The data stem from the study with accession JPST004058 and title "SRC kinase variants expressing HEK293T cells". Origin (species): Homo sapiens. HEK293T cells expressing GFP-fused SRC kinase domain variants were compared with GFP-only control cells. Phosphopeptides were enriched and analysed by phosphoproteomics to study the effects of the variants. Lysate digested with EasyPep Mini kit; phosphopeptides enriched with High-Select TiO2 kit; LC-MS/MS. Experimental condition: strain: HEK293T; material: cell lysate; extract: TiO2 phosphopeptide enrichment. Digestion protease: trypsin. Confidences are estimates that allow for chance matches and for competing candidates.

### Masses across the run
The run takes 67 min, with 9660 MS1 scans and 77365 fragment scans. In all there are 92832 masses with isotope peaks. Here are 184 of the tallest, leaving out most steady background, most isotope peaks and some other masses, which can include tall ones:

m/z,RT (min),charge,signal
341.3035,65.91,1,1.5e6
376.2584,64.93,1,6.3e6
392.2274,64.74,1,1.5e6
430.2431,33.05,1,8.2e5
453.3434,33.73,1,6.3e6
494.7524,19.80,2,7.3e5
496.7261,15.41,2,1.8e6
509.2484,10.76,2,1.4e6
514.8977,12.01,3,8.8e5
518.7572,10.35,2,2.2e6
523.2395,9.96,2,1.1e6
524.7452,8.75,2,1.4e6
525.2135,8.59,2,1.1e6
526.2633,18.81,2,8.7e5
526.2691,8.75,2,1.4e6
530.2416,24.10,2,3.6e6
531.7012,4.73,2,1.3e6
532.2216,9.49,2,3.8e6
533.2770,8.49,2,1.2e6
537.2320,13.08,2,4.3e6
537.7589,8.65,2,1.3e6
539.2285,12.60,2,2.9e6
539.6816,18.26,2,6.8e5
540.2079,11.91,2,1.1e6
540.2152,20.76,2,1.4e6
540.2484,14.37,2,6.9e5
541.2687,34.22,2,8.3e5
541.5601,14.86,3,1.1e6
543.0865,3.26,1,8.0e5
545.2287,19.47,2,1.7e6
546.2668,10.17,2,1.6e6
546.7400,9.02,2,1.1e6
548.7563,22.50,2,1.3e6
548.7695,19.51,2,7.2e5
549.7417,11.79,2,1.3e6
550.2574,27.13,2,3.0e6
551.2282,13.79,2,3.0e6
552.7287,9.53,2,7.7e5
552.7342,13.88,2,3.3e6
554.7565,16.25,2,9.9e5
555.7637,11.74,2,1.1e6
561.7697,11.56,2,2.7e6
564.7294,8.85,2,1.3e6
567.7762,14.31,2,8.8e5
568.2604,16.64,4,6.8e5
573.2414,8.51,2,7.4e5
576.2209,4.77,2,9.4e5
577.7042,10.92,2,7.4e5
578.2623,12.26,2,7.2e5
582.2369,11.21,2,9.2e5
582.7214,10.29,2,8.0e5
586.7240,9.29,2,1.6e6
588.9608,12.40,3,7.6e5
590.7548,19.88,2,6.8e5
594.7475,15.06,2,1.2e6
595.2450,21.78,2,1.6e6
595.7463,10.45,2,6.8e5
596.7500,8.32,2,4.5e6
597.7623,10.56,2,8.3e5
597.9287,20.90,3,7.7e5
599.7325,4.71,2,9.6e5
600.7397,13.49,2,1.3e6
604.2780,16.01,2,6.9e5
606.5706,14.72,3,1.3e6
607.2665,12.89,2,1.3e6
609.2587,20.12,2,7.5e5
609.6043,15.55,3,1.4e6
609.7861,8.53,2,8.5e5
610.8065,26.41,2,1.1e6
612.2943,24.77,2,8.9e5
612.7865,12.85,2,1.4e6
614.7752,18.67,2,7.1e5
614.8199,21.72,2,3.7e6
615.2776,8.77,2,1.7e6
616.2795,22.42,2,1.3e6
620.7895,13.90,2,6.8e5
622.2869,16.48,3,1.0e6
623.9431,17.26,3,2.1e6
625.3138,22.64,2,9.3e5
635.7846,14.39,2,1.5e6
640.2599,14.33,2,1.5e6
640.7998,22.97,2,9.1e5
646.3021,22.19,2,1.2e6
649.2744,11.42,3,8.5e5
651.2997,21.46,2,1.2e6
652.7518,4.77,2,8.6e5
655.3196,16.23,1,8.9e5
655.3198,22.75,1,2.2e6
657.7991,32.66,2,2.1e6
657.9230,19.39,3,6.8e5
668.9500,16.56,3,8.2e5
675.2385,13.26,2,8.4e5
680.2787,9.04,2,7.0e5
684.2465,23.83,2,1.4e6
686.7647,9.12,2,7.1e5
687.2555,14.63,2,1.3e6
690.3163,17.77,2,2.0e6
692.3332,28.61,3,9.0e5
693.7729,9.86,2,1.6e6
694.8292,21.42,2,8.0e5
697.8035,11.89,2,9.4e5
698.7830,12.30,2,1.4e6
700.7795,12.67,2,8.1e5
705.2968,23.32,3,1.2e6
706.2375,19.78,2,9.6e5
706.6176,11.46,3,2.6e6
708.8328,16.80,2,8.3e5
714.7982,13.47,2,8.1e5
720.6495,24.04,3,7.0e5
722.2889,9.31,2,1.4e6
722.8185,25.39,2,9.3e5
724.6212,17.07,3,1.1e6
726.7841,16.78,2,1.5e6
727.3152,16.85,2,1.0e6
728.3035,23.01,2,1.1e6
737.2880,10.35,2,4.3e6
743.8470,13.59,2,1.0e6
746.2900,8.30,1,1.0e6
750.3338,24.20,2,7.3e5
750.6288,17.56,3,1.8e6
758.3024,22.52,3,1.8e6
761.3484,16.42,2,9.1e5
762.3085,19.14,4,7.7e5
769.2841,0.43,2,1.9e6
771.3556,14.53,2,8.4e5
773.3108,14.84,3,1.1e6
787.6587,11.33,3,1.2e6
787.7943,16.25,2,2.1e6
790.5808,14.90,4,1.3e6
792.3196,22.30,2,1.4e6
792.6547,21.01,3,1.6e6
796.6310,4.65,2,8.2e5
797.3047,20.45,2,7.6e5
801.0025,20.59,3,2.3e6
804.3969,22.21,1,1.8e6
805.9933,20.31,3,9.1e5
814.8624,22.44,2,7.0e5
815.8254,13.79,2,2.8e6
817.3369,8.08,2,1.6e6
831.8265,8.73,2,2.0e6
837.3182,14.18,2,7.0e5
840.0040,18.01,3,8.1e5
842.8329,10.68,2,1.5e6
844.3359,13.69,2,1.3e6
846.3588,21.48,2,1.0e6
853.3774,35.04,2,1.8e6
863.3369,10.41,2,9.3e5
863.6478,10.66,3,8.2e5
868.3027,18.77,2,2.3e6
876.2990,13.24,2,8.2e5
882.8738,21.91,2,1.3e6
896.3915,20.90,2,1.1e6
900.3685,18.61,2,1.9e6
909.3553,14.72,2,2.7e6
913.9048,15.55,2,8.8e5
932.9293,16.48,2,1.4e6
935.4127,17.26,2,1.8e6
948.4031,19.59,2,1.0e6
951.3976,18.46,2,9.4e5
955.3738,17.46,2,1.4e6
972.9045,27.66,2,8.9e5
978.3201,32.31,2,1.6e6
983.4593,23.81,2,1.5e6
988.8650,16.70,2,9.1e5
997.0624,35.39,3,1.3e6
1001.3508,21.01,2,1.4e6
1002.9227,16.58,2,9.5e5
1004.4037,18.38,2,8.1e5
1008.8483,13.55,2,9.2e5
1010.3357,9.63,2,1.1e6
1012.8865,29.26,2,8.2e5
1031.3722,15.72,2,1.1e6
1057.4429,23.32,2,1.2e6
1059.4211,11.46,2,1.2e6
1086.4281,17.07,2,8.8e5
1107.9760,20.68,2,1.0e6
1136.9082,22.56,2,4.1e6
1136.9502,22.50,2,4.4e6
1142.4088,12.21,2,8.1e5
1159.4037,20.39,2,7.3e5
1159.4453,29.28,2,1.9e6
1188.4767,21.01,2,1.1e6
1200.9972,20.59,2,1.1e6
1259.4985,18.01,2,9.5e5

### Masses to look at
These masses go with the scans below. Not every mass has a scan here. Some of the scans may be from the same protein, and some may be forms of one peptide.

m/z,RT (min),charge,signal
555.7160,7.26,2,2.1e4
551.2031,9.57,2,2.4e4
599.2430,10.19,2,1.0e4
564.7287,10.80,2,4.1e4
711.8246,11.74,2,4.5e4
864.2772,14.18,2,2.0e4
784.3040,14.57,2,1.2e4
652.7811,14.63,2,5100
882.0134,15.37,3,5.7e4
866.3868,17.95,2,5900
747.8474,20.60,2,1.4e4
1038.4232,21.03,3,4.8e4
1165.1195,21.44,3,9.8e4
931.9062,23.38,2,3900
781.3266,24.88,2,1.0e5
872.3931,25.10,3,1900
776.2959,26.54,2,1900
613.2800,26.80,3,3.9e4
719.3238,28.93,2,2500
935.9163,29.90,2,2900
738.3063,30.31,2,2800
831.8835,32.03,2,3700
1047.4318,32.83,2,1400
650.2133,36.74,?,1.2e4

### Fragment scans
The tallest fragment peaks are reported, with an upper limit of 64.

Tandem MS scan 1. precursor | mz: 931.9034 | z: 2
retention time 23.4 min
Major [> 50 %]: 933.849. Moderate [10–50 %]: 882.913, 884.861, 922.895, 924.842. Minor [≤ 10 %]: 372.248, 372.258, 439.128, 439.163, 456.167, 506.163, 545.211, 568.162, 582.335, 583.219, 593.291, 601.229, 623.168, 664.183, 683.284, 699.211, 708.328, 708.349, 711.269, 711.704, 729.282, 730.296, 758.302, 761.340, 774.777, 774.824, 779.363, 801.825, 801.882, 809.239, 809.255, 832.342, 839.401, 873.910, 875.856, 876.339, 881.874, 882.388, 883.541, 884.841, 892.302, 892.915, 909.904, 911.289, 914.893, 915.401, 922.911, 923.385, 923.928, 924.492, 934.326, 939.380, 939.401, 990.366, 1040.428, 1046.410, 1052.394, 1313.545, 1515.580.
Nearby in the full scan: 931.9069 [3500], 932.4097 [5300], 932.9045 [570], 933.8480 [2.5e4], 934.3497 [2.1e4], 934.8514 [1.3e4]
Assigned peaks: 568.162: b5 | 699.211: b6 | 1052.394: b9 | 601.229: b6-H3PO4 | 729.282: b7-H3PO4 | 809.255: b7-H2O | 882.913: parent-H3PO4++ | 922.895: parent-H2O++ | 923.385: parent-NH3++
Suggested sequence: ES[+79.9663]PSSMQPQPLETSHK [55%]; else ESPSS[+79.9663]MQPQPLETSHK [20%]; else ESPS[+79.9663]SMQPQPLETSHK [10%]; else something unlisted [15%]
The peaks do not settle the modification site.
Source protein: Zinc finger and SCAN domain-containing protein 21 (ZSCAN21, Q9Y5A6)

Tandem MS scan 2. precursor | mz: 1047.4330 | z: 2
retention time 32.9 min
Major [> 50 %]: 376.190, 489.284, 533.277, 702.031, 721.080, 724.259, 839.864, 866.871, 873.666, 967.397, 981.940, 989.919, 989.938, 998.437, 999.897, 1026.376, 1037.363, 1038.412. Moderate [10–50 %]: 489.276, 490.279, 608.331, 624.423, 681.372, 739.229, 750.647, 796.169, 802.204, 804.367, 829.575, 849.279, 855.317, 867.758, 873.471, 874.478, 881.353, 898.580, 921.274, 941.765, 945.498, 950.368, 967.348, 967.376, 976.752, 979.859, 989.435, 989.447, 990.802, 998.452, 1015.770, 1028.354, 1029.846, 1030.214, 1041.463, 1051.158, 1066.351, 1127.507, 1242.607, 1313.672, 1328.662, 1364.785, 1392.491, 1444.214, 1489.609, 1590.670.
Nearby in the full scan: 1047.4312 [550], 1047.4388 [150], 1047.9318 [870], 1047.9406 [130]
Assigned peaks: 376.190: y4 | 489.276: y5 | 873.471: y9 | 1127.507: y11 | 967.348: b8 | 1037.363: b9-NH3 | 998.437: parent-H3PO4++ | 1038.412: parent-H2O++
Suggested sequence: SEC[+57.0215]QDM[+15.9949]SLSS[+79.9663]PTSVLGGSR [45%]; else SEC[+57.0215]QDM[+15.9949]SLS[+79.9663]SPTSVLGGSR [15%]; else something unlisted [40%]
The peaks do not settle the modification site.
Source protein: Pericentrin (PCNT, O95613), if the peptide is right

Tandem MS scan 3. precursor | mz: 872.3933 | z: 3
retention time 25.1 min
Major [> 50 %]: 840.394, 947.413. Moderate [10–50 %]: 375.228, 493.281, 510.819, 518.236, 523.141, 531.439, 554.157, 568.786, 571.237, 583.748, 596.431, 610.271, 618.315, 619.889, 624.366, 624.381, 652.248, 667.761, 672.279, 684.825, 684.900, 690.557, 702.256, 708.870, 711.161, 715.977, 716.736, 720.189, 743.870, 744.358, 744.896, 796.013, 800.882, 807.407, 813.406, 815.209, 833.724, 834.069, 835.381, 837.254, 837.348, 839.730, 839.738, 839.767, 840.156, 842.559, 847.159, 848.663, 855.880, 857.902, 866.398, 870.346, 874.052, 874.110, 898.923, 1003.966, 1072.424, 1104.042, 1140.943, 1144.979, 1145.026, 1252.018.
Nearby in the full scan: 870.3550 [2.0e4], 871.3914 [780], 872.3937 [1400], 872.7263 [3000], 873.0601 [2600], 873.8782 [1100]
Assigned peaks: 947.413: y16++ | 1003.966: y17++ | 813.406: b14-NH3++ | 839.738: parent-H3PO4+++ | 866.398: parent-H2O+++
Suggested sequence: SAMRYLTSHLTPRQAQADPNY[+79.9663]D [20%]; else LVNT[+79.9663]TIT[+79.9663]PEPEPKPQPNS[+79.9663]REK [10%]; else LVNTT[+79.9663]IT[+79.9663]PEPEPKPQPNS[+79.9663]REK [5%]; else something unlisted [65%]

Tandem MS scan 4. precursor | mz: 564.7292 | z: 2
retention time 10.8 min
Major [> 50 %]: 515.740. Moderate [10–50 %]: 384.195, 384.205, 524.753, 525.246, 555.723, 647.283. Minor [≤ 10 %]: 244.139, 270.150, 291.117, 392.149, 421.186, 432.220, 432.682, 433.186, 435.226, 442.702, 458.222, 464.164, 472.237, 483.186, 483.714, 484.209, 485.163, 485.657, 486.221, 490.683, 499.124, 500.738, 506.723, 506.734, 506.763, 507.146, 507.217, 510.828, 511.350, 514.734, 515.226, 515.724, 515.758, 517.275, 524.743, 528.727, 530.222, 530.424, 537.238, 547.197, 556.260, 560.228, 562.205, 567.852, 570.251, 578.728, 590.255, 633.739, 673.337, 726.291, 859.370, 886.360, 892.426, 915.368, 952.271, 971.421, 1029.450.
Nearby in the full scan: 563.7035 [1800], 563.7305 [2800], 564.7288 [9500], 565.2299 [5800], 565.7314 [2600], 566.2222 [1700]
Assigned peaks: 421.186: y3 | 647.283: y5 | 244.139: b2 | 432.682: b7++ | 384.195: b4-H3PO4 | 464.164: b4-H2O | 562.205: b5-NH3 | 515.740: parent-H3PO4++ | 555.723: parent-H2O++
Suggested sequence: RSAS[+79.9663]PERMD [80%]; else RS[+79.9663]ASPERMD [15%]
The peaks do not settle the modification site.
Source protein: Serine/arginine-rich splicing factor 7 (SRSF7, Q16629)

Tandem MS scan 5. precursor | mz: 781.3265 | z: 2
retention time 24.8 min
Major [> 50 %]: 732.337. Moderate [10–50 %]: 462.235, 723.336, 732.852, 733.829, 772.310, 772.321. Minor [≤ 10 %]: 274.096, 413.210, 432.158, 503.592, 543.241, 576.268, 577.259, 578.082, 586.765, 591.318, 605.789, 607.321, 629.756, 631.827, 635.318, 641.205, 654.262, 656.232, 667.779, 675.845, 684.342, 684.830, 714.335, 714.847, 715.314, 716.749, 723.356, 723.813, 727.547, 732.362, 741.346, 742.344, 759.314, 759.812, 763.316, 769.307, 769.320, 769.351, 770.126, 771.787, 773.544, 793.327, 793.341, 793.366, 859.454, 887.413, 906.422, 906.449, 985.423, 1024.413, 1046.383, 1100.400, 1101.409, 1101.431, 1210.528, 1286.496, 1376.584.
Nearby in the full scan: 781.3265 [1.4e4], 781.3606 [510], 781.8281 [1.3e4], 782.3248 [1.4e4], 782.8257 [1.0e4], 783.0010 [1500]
Assigned peaks: 462.235: y3 | 577.259: y4 | 793.341: y6 | 906.422: y7 | 656.232: b6 | 769.307: b7 | 1100.400: b10 | 1286.496: b11 | 887.413: b9-H3PO4 | 732.337: parent-H3PO4++ | 772.321: parent-H2O++ | 1101.409: b10 isotope
Suggested sequence: KGSS[+79.9663]TDISEDWEK [45%]; else KGS[+79.9663]STDISEDWEK [25%]; else KGSST[+79.9663]DISEDWEK [20%]
The peaks do not settle the modification site.
Source protein: BSD domain-containing protein 1 (BSDC1, Q9NW68)

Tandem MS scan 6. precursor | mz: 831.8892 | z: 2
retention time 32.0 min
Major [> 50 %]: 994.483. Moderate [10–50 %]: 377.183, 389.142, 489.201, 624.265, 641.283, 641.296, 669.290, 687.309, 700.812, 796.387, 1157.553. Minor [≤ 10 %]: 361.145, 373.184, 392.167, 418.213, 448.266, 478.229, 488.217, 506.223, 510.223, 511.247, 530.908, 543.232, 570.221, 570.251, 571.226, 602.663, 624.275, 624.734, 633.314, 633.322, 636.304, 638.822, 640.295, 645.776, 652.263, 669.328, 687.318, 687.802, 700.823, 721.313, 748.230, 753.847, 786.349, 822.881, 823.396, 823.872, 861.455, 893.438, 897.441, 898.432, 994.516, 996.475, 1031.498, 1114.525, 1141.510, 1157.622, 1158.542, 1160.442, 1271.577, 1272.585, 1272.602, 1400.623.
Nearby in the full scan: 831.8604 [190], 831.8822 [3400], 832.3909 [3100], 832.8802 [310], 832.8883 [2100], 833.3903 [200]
Assigned peaks: 633.322: y5 | 796.387: y6 | 897.441: y7 | 994.483: y8 | 1157.553: y9 | 1271.577: y10 | 636.304: y10++ | 1400.623: y11 | 700.823: y11++ | 506.223: b4 | 669.290: b5 | 488.217: b4-H2O | 489.201: b4-NH3 | 652.263: b5-NH3 | 478.229: a4 | 641.296: a5 | 822.881: parent-H2O++ | 570.221: internal-YENY | 1272.585: y10 isotope
Suggested sequence: VYENYPTYDLTER [99%]
Source protein: Protein DEK (DEK, P35659)

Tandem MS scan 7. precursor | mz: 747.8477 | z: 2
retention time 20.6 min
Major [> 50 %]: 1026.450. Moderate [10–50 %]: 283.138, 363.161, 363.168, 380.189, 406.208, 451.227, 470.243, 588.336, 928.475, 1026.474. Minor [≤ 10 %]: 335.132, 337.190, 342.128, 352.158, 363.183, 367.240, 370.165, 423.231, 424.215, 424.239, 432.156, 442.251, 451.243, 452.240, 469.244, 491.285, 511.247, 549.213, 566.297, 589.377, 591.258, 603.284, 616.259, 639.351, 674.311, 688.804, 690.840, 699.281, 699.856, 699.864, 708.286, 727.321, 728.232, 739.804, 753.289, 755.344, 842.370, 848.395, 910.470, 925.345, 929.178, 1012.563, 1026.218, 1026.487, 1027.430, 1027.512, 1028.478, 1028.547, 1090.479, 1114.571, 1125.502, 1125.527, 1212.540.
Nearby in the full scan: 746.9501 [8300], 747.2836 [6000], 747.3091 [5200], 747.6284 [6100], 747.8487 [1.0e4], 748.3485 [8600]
Assigned peaks: 491.285: y5 | 588.336: y6 | 755.344: y7 | 842.370: y8 | 1026.450: y10 | 1125.527: y11 | 1212.540: y12 | 690.840: y14++ | 283.138: b4 | 370.165: b5 | 469.244: b6 | 566.297: b7 | 928.475: y10-H3PO4 | 1114.571: y12-H3PO4 | 352.158: b5-H2O | 451.227: b6-H2O
Suggested sequence: GGPASVPSSS[+79.9663]PGTSVK [85%]; else GGPASVPSS[+79.9663]SPGTSVK [10%]
The peaks do not settle the modification site.
Source protein: Cytoplasmic dynein 1 light intermediate chain 2 (DYNC1LI2, O43237)

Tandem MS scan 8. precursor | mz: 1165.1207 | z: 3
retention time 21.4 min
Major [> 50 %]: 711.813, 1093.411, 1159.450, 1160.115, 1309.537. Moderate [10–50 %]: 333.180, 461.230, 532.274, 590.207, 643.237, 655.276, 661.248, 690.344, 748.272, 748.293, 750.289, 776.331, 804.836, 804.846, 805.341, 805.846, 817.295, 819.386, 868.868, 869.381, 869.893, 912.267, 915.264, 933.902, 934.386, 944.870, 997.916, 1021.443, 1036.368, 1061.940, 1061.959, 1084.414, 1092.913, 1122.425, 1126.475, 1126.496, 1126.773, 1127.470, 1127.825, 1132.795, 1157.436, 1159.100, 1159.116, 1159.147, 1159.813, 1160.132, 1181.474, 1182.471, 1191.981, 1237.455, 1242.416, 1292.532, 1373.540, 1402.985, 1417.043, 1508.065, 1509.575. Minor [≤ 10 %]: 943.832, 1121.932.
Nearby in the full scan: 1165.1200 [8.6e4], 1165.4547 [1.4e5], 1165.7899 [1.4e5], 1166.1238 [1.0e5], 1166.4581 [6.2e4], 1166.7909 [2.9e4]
Assigned peaks: 333.180: y3 | 461.230: y4 | 532.274: y5 | 690.344: y7 | 819.386: y8 | 1021.443: y10 | 1181.474: y11 | 1309.537: y13 | 655.276: y13++ | 711.813: y14++ | 776.331: y15++ | 804.846: y16++ | 868.868: y17++ | 1061.940: y20++ | 1126.475: y21++ | 1373.540: y25++ | 1417.043: y26++ | 590.207: b7 | 661.248: b8 | 748.272: b9 | 915.264: b10 | 1242.416: b13 | 1182.471: y22-NH3++ | 643.237: b8-H2O | 817.295: b10-H3PO4 | 1159.116: parent-H2O+++ | 1159.450: parent-NH3+++ | 805.341: y16++ isotope | 805.846: y16++ 2nd isotope
Suggested sequence: EGGGDSSASS[+79.9663]PTEEEQEQGEIGAC[+57.0215]SDEGTAQEGK [85%]; else EGGGDSSASSPT[+79.9663]EEEQEQGEIGAC[+57.0215]SDEGTAQEGK [10%]
The peaks do not settle the modification site.
Source protein: MARCKS-related protein (MARCKSL1, P49006)

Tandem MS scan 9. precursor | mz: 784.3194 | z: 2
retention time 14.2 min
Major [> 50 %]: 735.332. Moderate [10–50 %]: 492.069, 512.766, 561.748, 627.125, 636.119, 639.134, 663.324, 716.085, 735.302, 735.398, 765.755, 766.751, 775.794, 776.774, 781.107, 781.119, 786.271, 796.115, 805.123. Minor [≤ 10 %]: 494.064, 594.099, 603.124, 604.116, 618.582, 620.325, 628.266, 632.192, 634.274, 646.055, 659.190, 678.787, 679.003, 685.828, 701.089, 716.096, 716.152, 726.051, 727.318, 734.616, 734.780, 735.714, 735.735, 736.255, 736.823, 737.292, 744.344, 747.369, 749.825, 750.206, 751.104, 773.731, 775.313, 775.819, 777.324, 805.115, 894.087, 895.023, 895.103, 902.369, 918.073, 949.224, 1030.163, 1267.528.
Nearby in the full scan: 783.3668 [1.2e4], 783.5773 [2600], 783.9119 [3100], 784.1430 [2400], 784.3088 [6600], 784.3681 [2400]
Assigned peaks: 620.325: y6 | 735.302: b7-H3PO4 | 735.332: parent-H3PO4++ | 775.313: parent-H2O++ | 775.794: parent-NH3++ | 775.819: parent-H2O++ isotope
Suggested sequence: RYSGS[+79.9663]DSDSISEGK [25%]; else RYSGSDS[+79.9663]DSISEGK [15%]; else RYS[+79.9663]GSDSDSISEGK [15%]; else something unlisted [45%]
The peaks do not settle the modification site.
Source protein: Chromodomain-helicase-DNA-binding protein 1 (CHD1, O14646), if the peptide is right

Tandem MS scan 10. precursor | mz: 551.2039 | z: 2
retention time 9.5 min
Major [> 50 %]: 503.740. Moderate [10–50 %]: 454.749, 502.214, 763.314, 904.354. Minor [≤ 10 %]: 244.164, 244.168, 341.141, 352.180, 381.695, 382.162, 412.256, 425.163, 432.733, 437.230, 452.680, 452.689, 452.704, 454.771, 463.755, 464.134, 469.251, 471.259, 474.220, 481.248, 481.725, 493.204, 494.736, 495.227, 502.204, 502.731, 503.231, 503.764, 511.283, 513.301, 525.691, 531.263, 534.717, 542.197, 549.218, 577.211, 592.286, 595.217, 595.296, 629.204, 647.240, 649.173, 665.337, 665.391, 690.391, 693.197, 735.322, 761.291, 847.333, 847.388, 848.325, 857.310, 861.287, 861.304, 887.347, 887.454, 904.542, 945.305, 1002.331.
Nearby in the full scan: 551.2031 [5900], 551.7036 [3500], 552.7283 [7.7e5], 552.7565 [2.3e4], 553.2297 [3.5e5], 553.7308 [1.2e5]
Assigned peaks: none made
Suggested sequence: not identified

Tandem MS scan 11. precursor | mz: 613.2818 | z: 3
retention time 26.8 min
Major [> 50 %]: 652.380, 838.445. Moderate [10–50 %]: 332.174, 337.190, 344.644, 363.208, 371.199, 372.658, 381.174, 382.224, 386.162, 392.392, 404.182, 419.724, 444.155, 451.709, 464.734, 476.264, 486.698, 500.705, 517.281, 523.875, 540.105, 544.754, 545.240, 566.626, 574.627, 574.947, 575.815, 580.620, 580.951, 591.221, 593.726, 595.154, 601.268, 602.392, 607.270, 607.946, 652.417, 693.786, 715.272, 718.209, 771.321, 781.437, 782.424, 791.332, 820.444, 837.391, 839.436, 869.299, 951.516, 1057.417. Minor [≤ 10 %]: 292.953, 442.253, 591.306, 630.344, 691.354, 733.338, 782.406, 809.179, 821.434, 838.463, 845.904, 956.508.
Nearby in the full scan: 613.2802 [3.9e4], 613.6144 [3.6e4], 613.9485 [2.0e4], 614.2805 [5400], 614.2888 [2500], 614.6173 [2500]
Assigned peaks: 652.380: y6 | 838.445: y8 | 419.724: y8++ | 951.516: y9 | 476.264: y9++ | 444.155: b7++ | 500.705: b8++ | 1057.417: b9 | 593.726: b10++ | 693.786: b12++ | 820.444: y8-H2O | 591.221: b5-H3PO4 | 344.644: b6-H3PO4++ | 869.299: b7-H2O | 451.709: b8-H3PO4++ | 580.620: parent-H3PO4+++ | 607.270: parent-H2O+++ | 580.951: parent-H3PO4+++ isotope
Suggested sequence: TRS[+79.9663]PS[+79.9663]PTLGESLAPHK [60%]; else T[+79.9663]RSPS[+79.9663]PTLGESLAPHK [20%]; else T[+79.9663]RS[+79.9663]PSPTLGESLAPHK [10%]
The peaks do not settle the modification site.
Source protein: Pleckstrin homology-like domain family B member 1 (PHLDB1, Q86UU1)

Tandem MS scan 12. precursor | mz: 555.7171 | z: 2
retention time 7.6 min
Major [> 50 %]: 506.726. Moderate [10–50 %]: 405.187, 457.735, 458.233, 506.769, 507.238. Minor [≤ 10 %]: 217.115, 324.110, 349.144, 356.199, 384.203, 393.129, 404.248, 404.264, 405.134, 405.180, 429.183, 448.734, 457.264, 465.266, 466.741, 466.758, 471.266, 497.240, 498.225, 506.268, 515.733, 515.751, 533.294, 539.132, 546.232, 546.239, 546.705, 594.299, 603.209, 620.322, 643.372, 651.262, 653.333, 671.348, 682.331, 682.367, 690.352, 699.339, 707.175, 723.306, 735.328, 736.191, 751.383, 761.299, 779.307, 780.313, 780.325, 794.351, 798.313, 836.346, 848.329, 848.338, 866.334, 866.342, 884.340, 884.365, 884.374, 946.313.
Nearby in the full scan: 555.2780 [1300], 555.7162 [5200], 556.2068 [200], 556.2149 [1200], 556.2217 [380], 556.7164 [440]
Assigned peaks: 404.248: y4 | 533.294: y5 | 620.322: y6 | 324.110: b2 | 707.175: b5 | 217.115: y2-NH3 | 393.129: b3-H3PO4 | 779.307: b7-H3PO4 | 866.342: b8-H3PO4 | 506.726: parent-H3PO4++ | 546.705: parent-H2O++
Suggested sequence: RS[+79.9663]S[+79.9663]SEGLSK [98%]
Source protein: Leucine zipper protein 1 (LUZP1, Q86V48)

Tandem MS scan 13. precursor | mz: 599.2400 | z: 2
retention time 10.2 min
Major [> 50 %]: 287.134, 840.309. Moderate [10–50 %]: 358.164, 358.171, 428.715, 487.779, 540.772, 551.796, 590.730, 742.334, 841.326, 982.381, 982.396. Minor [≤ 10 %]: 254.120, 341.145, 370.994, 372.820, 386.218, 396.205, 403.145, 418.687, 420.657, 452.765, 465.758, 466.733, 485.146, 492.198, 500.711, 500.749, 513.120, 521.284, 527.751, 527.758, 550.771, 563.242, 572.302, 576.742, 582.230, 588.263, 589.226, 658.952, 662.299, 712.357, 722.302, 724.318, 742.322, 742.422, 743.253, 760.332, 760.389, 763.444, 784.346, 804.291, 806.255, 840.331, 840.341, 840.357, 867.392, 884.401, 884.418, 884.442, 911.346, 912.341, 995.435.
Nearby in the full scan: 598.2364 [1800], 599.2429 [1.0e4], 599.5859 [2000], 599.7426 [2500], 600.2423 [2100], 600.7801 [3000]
Assigned peaks: 743.253: y6 | 840.309: y7 | 420.657: y7++ | 911.346: y8 | 982.381: y9 | 287.134: b3 | 358.171: b4 | 588.263: y5-H3PO4 | 742.334: y7-H3PO4 | 884.401: y9-H3PO4 | 341.145: b4-NH3 | 590.730: parent-NH3++
Suggested sequence: SQAAPGSS[+79.9663]PC[+57.0215]R [75%]; else SQAAPGS[+79.9663]SPC[+57.0215]R [20%]
The peaks do not settle the modification site.
Source protein: Actin filament-associated protein 1 (AFAP1, Q8N556)

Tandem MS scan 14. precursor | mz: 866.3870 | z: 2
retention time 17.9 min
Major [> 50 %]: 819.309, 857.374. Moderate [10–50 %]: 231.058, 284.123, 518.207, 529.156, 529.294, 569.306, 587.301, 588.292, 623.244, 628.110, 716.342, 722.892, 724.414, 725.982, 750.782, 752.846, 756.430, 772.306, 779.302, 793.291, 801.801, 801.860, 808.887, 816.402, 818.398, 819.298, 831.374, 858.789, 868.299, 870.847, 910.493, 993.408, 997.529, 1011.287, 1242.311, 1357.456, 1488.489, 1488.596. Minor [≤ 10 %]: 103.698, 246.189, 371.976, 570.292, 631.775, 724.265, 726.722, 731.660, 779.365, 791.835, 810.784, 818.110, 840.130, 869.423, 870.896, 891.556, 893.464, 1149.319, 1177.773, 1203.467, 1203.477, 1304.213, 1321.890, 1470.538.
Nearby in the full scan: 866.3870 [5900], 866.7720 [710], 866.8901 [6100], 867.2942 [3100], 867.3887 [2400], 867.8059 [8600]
Assigned peaks: 529.294: y5 | 756.430: y7 | 910.493: y9 | 997.529: y10 | 801.860: y15++ | 1203.467: b11 | 893.464: y9-NH3 | 857.374: parent-H2O++
Suggested sequence: ETGT[+79.9663]EHSPGVQPADVK [45%]; else ETGTEHS[+79.9663]PGVQPADVK [25%]; else ET[+79.9663]GTEHSPGVQPADVK [20%]
The peaks do not settle the modification site.
Source protein: Mth938 domain-containing protein (AAMDC, Q9H7C9)

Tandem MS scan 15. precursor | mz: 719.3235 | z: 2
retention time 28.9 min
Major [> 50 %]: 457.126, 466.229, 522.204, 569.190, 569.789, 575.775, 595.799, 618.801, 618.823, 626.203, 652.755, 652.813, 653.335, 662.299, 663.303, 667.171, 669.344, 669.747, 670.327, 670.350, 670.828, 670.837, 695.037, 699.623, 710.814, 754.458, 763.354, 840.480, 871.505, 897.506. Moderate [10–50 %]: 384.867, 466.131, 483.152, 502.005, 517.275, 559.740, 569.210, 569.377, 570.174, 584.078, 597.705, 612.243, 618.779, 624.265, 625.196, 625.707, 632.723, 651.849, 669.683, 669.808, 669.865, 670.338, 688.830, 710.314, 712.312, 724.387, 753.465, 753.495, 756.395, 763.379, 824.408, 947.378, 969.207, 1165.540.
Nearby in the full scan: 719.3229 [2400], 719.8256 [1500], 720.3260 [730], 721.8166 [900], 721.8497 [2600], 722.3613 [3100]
Assigned peaks: 569.377: y5 | 753.465: y7 | 840.480: y8 | 897.506: y9 | 618.779: y12++ | 662.299: y13++ | 569.789: y12-H3PO4++ | 667.171: b7-H2O | 1165.540: b13-H3PO4 | 670.338: parent-H3PO4++ | 710.314: parent-H2O++ | 710.814: parent-NH3++
Suggested sequence: NSGS[+79.9663]DGSPSPLLAR [90%]; else NS[+79.9663]GSDGSPSPLLAR [5%]
The peaks do not settle the modification site.
Source protein: Nck-associated protein 5-like (NCKAP5L, Q9HCH0)

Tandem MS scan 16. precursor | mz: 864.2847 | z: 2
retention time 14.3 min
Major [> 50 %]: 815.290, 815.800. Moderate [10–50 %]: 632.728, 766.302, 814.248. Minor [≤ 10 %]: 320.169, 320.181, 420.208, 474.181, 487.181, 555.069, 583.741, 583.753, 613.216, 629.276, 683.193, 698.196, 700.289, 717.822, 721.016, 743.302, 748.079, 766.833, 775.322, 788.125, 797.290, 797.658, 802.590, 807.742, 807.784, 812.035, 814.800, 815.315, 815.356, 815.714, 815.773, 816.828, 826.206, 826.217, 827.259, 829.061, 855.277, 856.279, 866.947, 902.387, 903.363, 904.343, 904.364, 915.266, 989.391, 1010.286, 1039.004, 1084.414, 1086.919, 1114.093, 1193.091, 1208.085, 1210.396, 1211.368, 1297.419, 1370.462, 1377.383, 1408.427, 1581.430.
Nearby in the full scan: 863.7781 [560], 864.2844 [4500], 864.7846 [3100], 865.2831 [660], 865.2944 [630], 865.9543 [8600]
Assigned peaks: 420.208: y4 | 700.289: y6 | 815.315: y7 | 320.169: b2 | 826.217: b6 | 698.196: b11++ | 613.216: b5-H3PO4 | 1297.419: b11-H3PO4 | 1377.383: b11-H2O | 815.290: parent-H3PO4++ | 855.277: parent-H2O++
Suggested sequence: RYS[+79.9663]GS[+79.9663]DSDS[+79.9663]ISEGK [45%]; else RY[+79.9663]SGS[+79.9663]DSDS[+79.9663]ISEGK [15%]; else something unlisted [40%]
The peaks do not settle the modification site.
Source protein: Chromodomain-helicase-DNA-binding protein 1 (CHD1, O14646), if the peptide is right

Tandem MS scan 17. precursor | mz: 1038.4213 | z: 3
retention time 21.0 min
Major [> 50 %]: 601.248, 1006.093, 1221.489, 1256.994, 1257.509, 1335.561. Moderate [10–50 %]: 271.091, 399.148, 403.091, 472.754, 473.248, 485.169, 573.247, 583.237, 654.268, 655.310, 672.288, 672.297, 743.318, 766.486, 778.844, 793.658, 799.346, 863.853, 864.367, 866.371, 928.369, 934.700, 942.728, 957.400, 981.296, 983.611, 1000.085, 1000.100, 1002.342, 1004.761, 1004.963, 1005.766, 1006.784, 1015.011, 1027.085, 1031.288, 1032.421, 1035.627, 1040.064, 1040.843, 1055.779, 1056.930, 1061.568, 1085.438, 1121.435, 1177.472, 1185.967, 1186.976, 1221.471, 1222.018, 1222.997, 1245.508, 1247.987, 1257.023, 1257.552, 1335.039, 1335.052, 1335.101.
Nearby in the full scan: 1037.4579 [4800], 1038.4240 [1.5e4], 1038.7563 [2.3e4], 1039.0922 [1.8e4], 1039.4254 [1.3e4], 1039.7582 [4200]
Assigned peaks: 472.754: y9++ | 863.853: y16++ | 928.369: y17++ | 1056.930: y19++ | 1121.435: y20++ | 1185.967: y21++ | 1221.489: y22++ | 1256.994: y23++ | 1335.052: y25++ | 601.248: b6 | 672.288: b7 | 743.318: b8 | 1177.472: y21-NH3++ | 1247.987: y23-H2O++ | 1257.552: y24-H3PO4++ | 583.237: b6-H2O | 654.268: b7-H2O | 573.247: a6 | 1005.766: parent-H3PO4+++ | 1032.421: parent-H2O+++ | 1335.561: y25++ isotope
Suggested sequence: EDAEGVAAEEEQEGDS[+79.9663]GEQETGATDARPR [40%]; else EDAEGVAAEEEQEGDSGEQETGAT[+79.9663]DARPR [25%]; else EDAEGVAAEEEQEGDSGEQET[+79.9663]GATDARPR [20%]
The peaks do not settle the modification site.
Source protein: DnaJ homolog subfamily C member 1 (DNAJC1, Q96KC8)

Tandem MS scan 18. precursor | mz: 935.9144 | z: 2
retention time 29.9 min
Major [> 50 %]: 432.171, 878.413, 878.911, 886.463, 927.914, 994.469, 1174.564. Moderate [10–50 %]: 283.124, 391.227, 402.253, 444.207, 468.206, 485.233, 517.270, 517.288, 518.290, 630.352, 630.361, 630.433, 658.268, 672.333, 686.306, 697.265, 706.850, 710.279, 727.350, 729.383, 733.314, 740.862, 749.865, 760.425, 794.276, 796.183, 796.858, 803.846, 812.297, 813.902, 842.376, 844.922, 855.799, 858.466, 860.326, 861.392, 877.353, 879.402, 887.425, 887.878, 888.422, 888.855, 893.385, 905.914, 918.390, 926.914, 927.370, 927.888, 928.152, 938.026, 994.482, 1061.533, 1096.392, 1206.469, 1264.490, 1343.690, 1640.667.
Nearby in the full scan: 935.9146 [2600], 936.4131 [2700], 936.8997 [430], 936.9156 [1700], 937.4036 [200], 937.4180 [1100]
Assigned peaks: 518.290: y4 | 994.482: y8 | 877.353: b6 | 697.265: b5-NH3 | 860.326: b6-NH3 | 926.914: parent-H2O++
Suggested sequence: KVY[+79.9663]ENYPTYDLTER [55%]; else KVYENY[+79.9663]PTYDLTER [5%]; else something unlisted [40%]
The peaks do not settle the modification site.
Source protein: Protein DEK (DEK, P35659), if the peptide is right

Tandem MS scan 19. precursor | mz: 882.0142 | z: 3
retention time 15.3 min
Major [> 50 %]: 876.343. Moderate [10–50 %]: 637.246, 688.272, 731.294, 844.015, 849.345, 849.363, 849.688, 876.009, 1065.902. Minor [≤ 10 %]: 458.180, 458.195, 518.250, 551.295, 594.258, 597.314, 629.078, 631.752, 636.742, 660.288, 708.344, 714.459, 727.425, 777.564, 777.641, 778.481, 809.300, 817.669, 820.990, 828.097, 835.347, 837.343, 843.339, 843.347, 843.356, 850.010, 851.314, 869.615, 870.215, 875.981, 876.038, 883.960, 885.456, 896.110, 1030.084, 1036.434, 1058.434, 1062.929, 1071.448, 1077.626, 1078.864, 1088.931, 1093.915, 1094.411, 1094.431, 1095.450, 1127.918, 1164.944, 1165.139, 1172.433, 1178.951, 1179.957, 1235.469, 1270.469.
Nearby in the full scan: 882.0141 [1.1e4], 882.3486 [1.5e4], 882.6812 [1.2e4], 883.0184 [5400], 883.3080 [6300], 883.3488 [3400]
Assigned peaks: 518.250: y4 | 1071.448: y8 | 637.246: y10++ | 731.294: y12++ | 1093.915: y19++ | 1164.944: y21++ | 458.195: b5 | 1270.469: b13 | 1235.469: b23++ | 837.343: y14-H2O++ | 849.345: parent-H3PO4+++ | 876.009: parent-H2O+++ | 876.343: parent-NH3+++ | 1094.411: y19++ isotope
Suggested sequence: EGEAAGGDHETESTSDKET[+79.9663]DIDDR [45%]; else EGEAAGGDHETESTS[+79.9663]DKETDIDDR [40%]; else something unlisted [15%]
The peaks do not settle the modification site.
Source protein: Phosphatidate cytidylyltransferase 1 (CDS1, Q92903)

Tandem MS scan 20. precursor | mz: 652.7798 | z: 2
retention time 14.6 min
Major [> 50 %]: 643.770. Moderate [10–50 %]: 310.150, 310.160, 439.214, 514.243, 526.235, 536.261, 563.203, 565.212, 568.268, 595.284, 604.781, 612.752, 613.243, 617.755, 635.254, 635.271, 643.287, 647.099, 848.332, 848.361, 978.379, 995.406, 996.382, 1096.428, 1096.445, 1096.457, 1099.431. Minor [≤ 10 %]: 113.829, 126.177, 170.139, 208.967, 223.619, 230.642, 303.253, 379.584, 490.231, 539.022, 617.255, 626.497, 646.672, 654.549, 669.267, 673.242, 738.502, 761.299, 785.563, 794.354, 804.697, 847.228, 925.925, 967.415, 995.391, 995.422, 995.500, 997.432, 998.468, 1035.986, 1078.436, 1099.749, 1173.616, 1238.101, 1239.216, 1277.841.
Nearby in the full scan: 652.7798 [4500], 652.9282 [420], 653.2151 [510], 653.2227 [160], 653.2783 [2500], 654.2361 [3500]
Assigned peaks: 761.299: y6 | 848.332: y7 | 995.391: y8 | 1096.445: y9 | 617.255: y10++ | 310.150: b3 | 673.242: y5-NH3 | 978.379: y8-NH3 | 1078.436: y9-H2O | 439.214: b4-H2O | 526.235: b5-H2O | 643.770: parent-H2O++ | 617.755: y10++ isotope
Suggested sequence: AHTFSAQSGY[+79.9663]R [95%]
Source protein: Discoidin, CUB and LCCL domain-containing protein 1 (DCBLD1, Q8N8Z6)

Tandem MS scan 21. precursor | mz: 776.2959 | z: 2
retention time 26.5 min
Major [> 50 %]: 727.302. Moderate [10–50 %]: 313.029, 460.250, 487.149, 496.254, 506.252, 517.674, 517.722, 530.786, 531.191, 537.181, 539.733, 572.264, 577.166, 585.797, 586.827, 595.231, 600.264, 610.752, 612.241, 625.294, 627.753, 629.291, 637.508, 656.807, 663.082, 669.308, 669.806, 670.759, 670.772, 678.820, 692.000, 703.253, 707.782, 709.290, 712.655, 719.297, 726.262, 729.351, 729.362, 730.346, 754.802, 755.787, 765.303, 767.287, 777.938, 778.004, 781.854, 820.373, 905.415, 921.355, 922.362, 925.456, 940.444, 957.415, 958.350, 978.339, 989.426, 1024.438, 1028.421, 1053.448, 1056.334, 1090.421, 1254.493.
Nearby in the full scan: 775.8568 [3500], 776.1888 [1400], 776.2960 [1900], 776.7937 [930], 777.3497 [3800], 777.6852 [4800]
Assigned peaks: 496.254: y4 | 625.294: y5 | 531.191: b4 | 1056.334: b8 | 1090.421: y9-H3PO4 | 670.759: y11-H3PO4++ | 958.350: b8-H3PO4 | 727.302: parent-H3PO4++ | 767.287: parent-H2O++
Suggested sequence: LSYS[+79.9663]TS[+79.9663]QEFSSR [35%]; else LSYS[+79.9663]T[+79.9663]SQEFSSR [15%]; else LSYST[+79.9663]S[+79.9663]QEFSSR [15%]; else LS[+79.9663]YSTS[+79.9663]QEFSSR [5%]; else something unlisted [30%]
The peaks do not settle the modification site.
Source protein: Protein FAM171A1 (FAM171A1, Q5VUB5), if the peptide is right

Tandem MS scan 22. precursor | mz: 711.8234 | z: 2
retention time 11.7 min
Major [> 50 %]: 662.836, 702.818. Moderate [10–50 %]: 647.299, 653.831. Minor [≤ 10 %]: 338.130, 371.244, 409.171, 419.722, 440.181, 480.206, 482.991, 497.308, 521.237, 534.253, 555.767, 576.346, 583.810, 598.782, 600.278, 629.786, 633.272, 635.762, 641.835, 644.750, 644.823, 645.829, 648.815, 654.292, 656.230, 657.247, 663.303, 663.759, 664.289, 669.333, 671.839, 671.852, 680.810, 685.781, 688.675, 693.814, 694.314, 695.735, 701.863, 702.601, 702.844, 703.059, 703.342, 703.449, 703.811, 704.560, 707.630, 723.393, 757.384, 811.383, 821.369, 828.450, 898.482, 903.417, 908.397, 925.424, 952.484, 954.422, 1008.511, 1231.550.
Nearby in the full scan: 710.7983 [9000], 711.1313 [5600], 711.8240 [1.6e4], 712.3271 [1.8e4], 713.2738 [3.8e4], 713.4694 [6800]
Assigned peaks: 371.244: y3 | 925.424: y8 | 534.253: y10++ | 598.782: y11++ | 647.299: y12++ | 821.369: y7-NH3 | 908.397: y8-NH3 | 898.482: y9-H3PO4 | 338.130: b3-H2O | 409.171: b4-H2O | 480.206: b5-H2O | 954.422: b10-H3PO4 | 662.836: parent-H3PO4++ | 702.818: parent-H2O++
Suggested sequence: EPEAASSRGS[+79.9663]PVR [80%]; else EPEAASS[+79.9663]RGSPVR [15%]
The peaks do not settle the modification site.
Source protein: Ubiquitin carboxyl-terminal hydrolase 39 (USP39, Q53GS9)

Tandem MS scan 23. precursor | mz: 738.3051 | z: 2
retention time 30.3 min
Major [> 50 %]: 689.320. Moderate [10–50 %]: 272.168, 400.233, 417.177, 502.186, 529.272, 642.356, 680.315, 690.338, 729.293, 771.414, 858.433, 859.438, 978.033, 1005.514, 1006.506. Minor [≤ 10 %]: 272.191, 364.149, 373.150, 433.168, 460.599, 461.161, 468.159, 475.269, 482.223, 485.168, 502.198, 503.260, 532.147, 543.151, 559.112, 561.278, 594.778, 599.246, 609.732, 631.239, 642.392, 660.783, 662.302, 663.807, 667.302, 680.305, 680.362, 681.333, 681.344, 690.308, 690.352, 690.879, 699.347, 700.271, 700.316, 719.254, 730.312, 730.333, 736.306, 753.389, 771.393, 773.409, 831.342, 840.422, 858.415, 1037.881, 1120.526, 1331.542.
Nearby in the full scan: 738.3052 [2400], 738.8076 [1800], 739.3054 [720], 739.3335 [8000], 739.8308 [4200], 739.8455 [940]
Assigned peaks: 272.168: y2 | 400.233: y3 | 529.272: y4 | 642.356: y5 | 771.393: y6 | 858.433: y7 | 1005.514: y8 | 503.260: y8++ | 1120.526: y9 | 753.389: y6-H2O | 840.422: y7-H2O | 689.320: parent-H3PO4++ | 729.293: parent-H2O++ | 364.149: internal-TDF | 859.438: y7 isotope
Suggested sequence: SS[+79.9663]TDFSELEQPR [45%]; else S[+79.9663]STDFSELEQPR [35%]; else SST[+79.9663]DFSELEQPR [20%]
The peaks do not settle the modification site.
Source protein: Leucine zipper protein 1 (LUZP1, Q86V48)

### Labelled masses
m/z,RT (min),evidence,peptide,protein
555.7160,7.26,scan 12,RS[+79.9663]S[+79.9663]SEGLSK,LUZP1
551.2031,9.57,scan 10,unlabelled,-
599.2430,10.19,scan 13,SQAAPGSS[+79.9663]PC[+57.0215]R (site uncertain),AFAP1
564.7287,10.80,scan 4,RSAS[+79.9663]PERMD (site uncertain),SRSF7
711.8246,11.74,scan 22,EPEAASSRGS[+79.9663]PVR (site uncertain),USP39
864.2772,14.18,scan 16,RYS[+79.9663]GS[+79.9663]DSDS[+79.9663]ISEGK (only a guess),"CHD1, if the peptide is right"
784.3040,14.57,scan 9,RYSGS[+79.9663]DSDSISEGK (only a guess),"CHD1, if the peptide is right"
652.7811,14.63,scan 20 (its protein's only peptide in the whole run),AHTFSAQSGY[+79.9663]R,DCBLD1 (rests on one peptide)
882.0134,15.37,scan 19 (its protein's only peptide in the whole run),EGEAAGGDHETESTSDKET[+79.9663]DIDDR (site uncertain),CDS1 (rests on one peptide)
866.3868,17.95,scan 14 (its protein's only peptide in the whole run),ETGT[+79.9663]EHSPGVQPADVK (site uncertain),AAMDC (rests on one peptide)
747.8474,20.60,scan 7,GGPASVPSSS[+79.9663]PGTSVK (site uncertain),DYNC1LI2
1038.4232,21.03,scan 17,EDAEGVAAEEEQEGDS[+79.9663]GEQETGATDARPR (site uncertain),DNAJC1
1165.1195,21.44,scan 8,EGGGDSSASS[+79.9663]PTEEEQEQGEIGAC[+57.0215]SDEGTAQEGK (site uncertain),MARCKSL1
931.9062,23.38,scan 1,ES[+79.9663]PSSMQPQPLETSHK (site uncertain),ZSCAN21
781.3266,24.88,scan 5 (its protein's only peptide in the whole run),KGSS[+79.9663]TDISEDWEK (site uncertain),BSDC1 (rests on one peptide)
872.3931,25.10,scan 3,SAMRYLTSHLTPRQAQADPNY[+79.9663]D (only a guess),-
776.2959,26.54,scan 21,LSYS[+79.9663]TS[+79.9663]QEFSSR (only a guess),"FAM171A1, if the peptide is right"
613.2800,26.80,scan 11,TRS[+79.9663]PS[+79.9663]PTLGESLAPHK (site uncertain),PHLDB1
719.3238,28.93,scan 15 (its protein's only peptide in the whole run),NSGS[+79.9663]DGSPSPLLAR (site uncertain),NCKAP5L (rests on one peptide)
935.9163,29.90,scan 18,KVY[+79.9663]ENYPTYDLTER (uncertain),"DEK, if the peptide is right"
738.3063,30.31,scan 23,SS[+79.9663]TDFSELEQPR (site uncertain),LUZP1
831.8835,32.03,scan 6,VYENYPTYDLTER,DEK
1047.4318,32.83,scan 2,SEC[+57.0215]QDM[+15.9949]SLSS[+79.9663]PTSVLGGSR (only a guess),"PCNT, if the peptide is right"
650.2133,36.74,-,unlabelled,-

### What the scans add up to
- Scans 12 and 23: 2 peptides of Leucine zipper protein 1 (LUZP1, Q86V48). These scans cover residues 572-580 and 956-967 of its 1076 residues.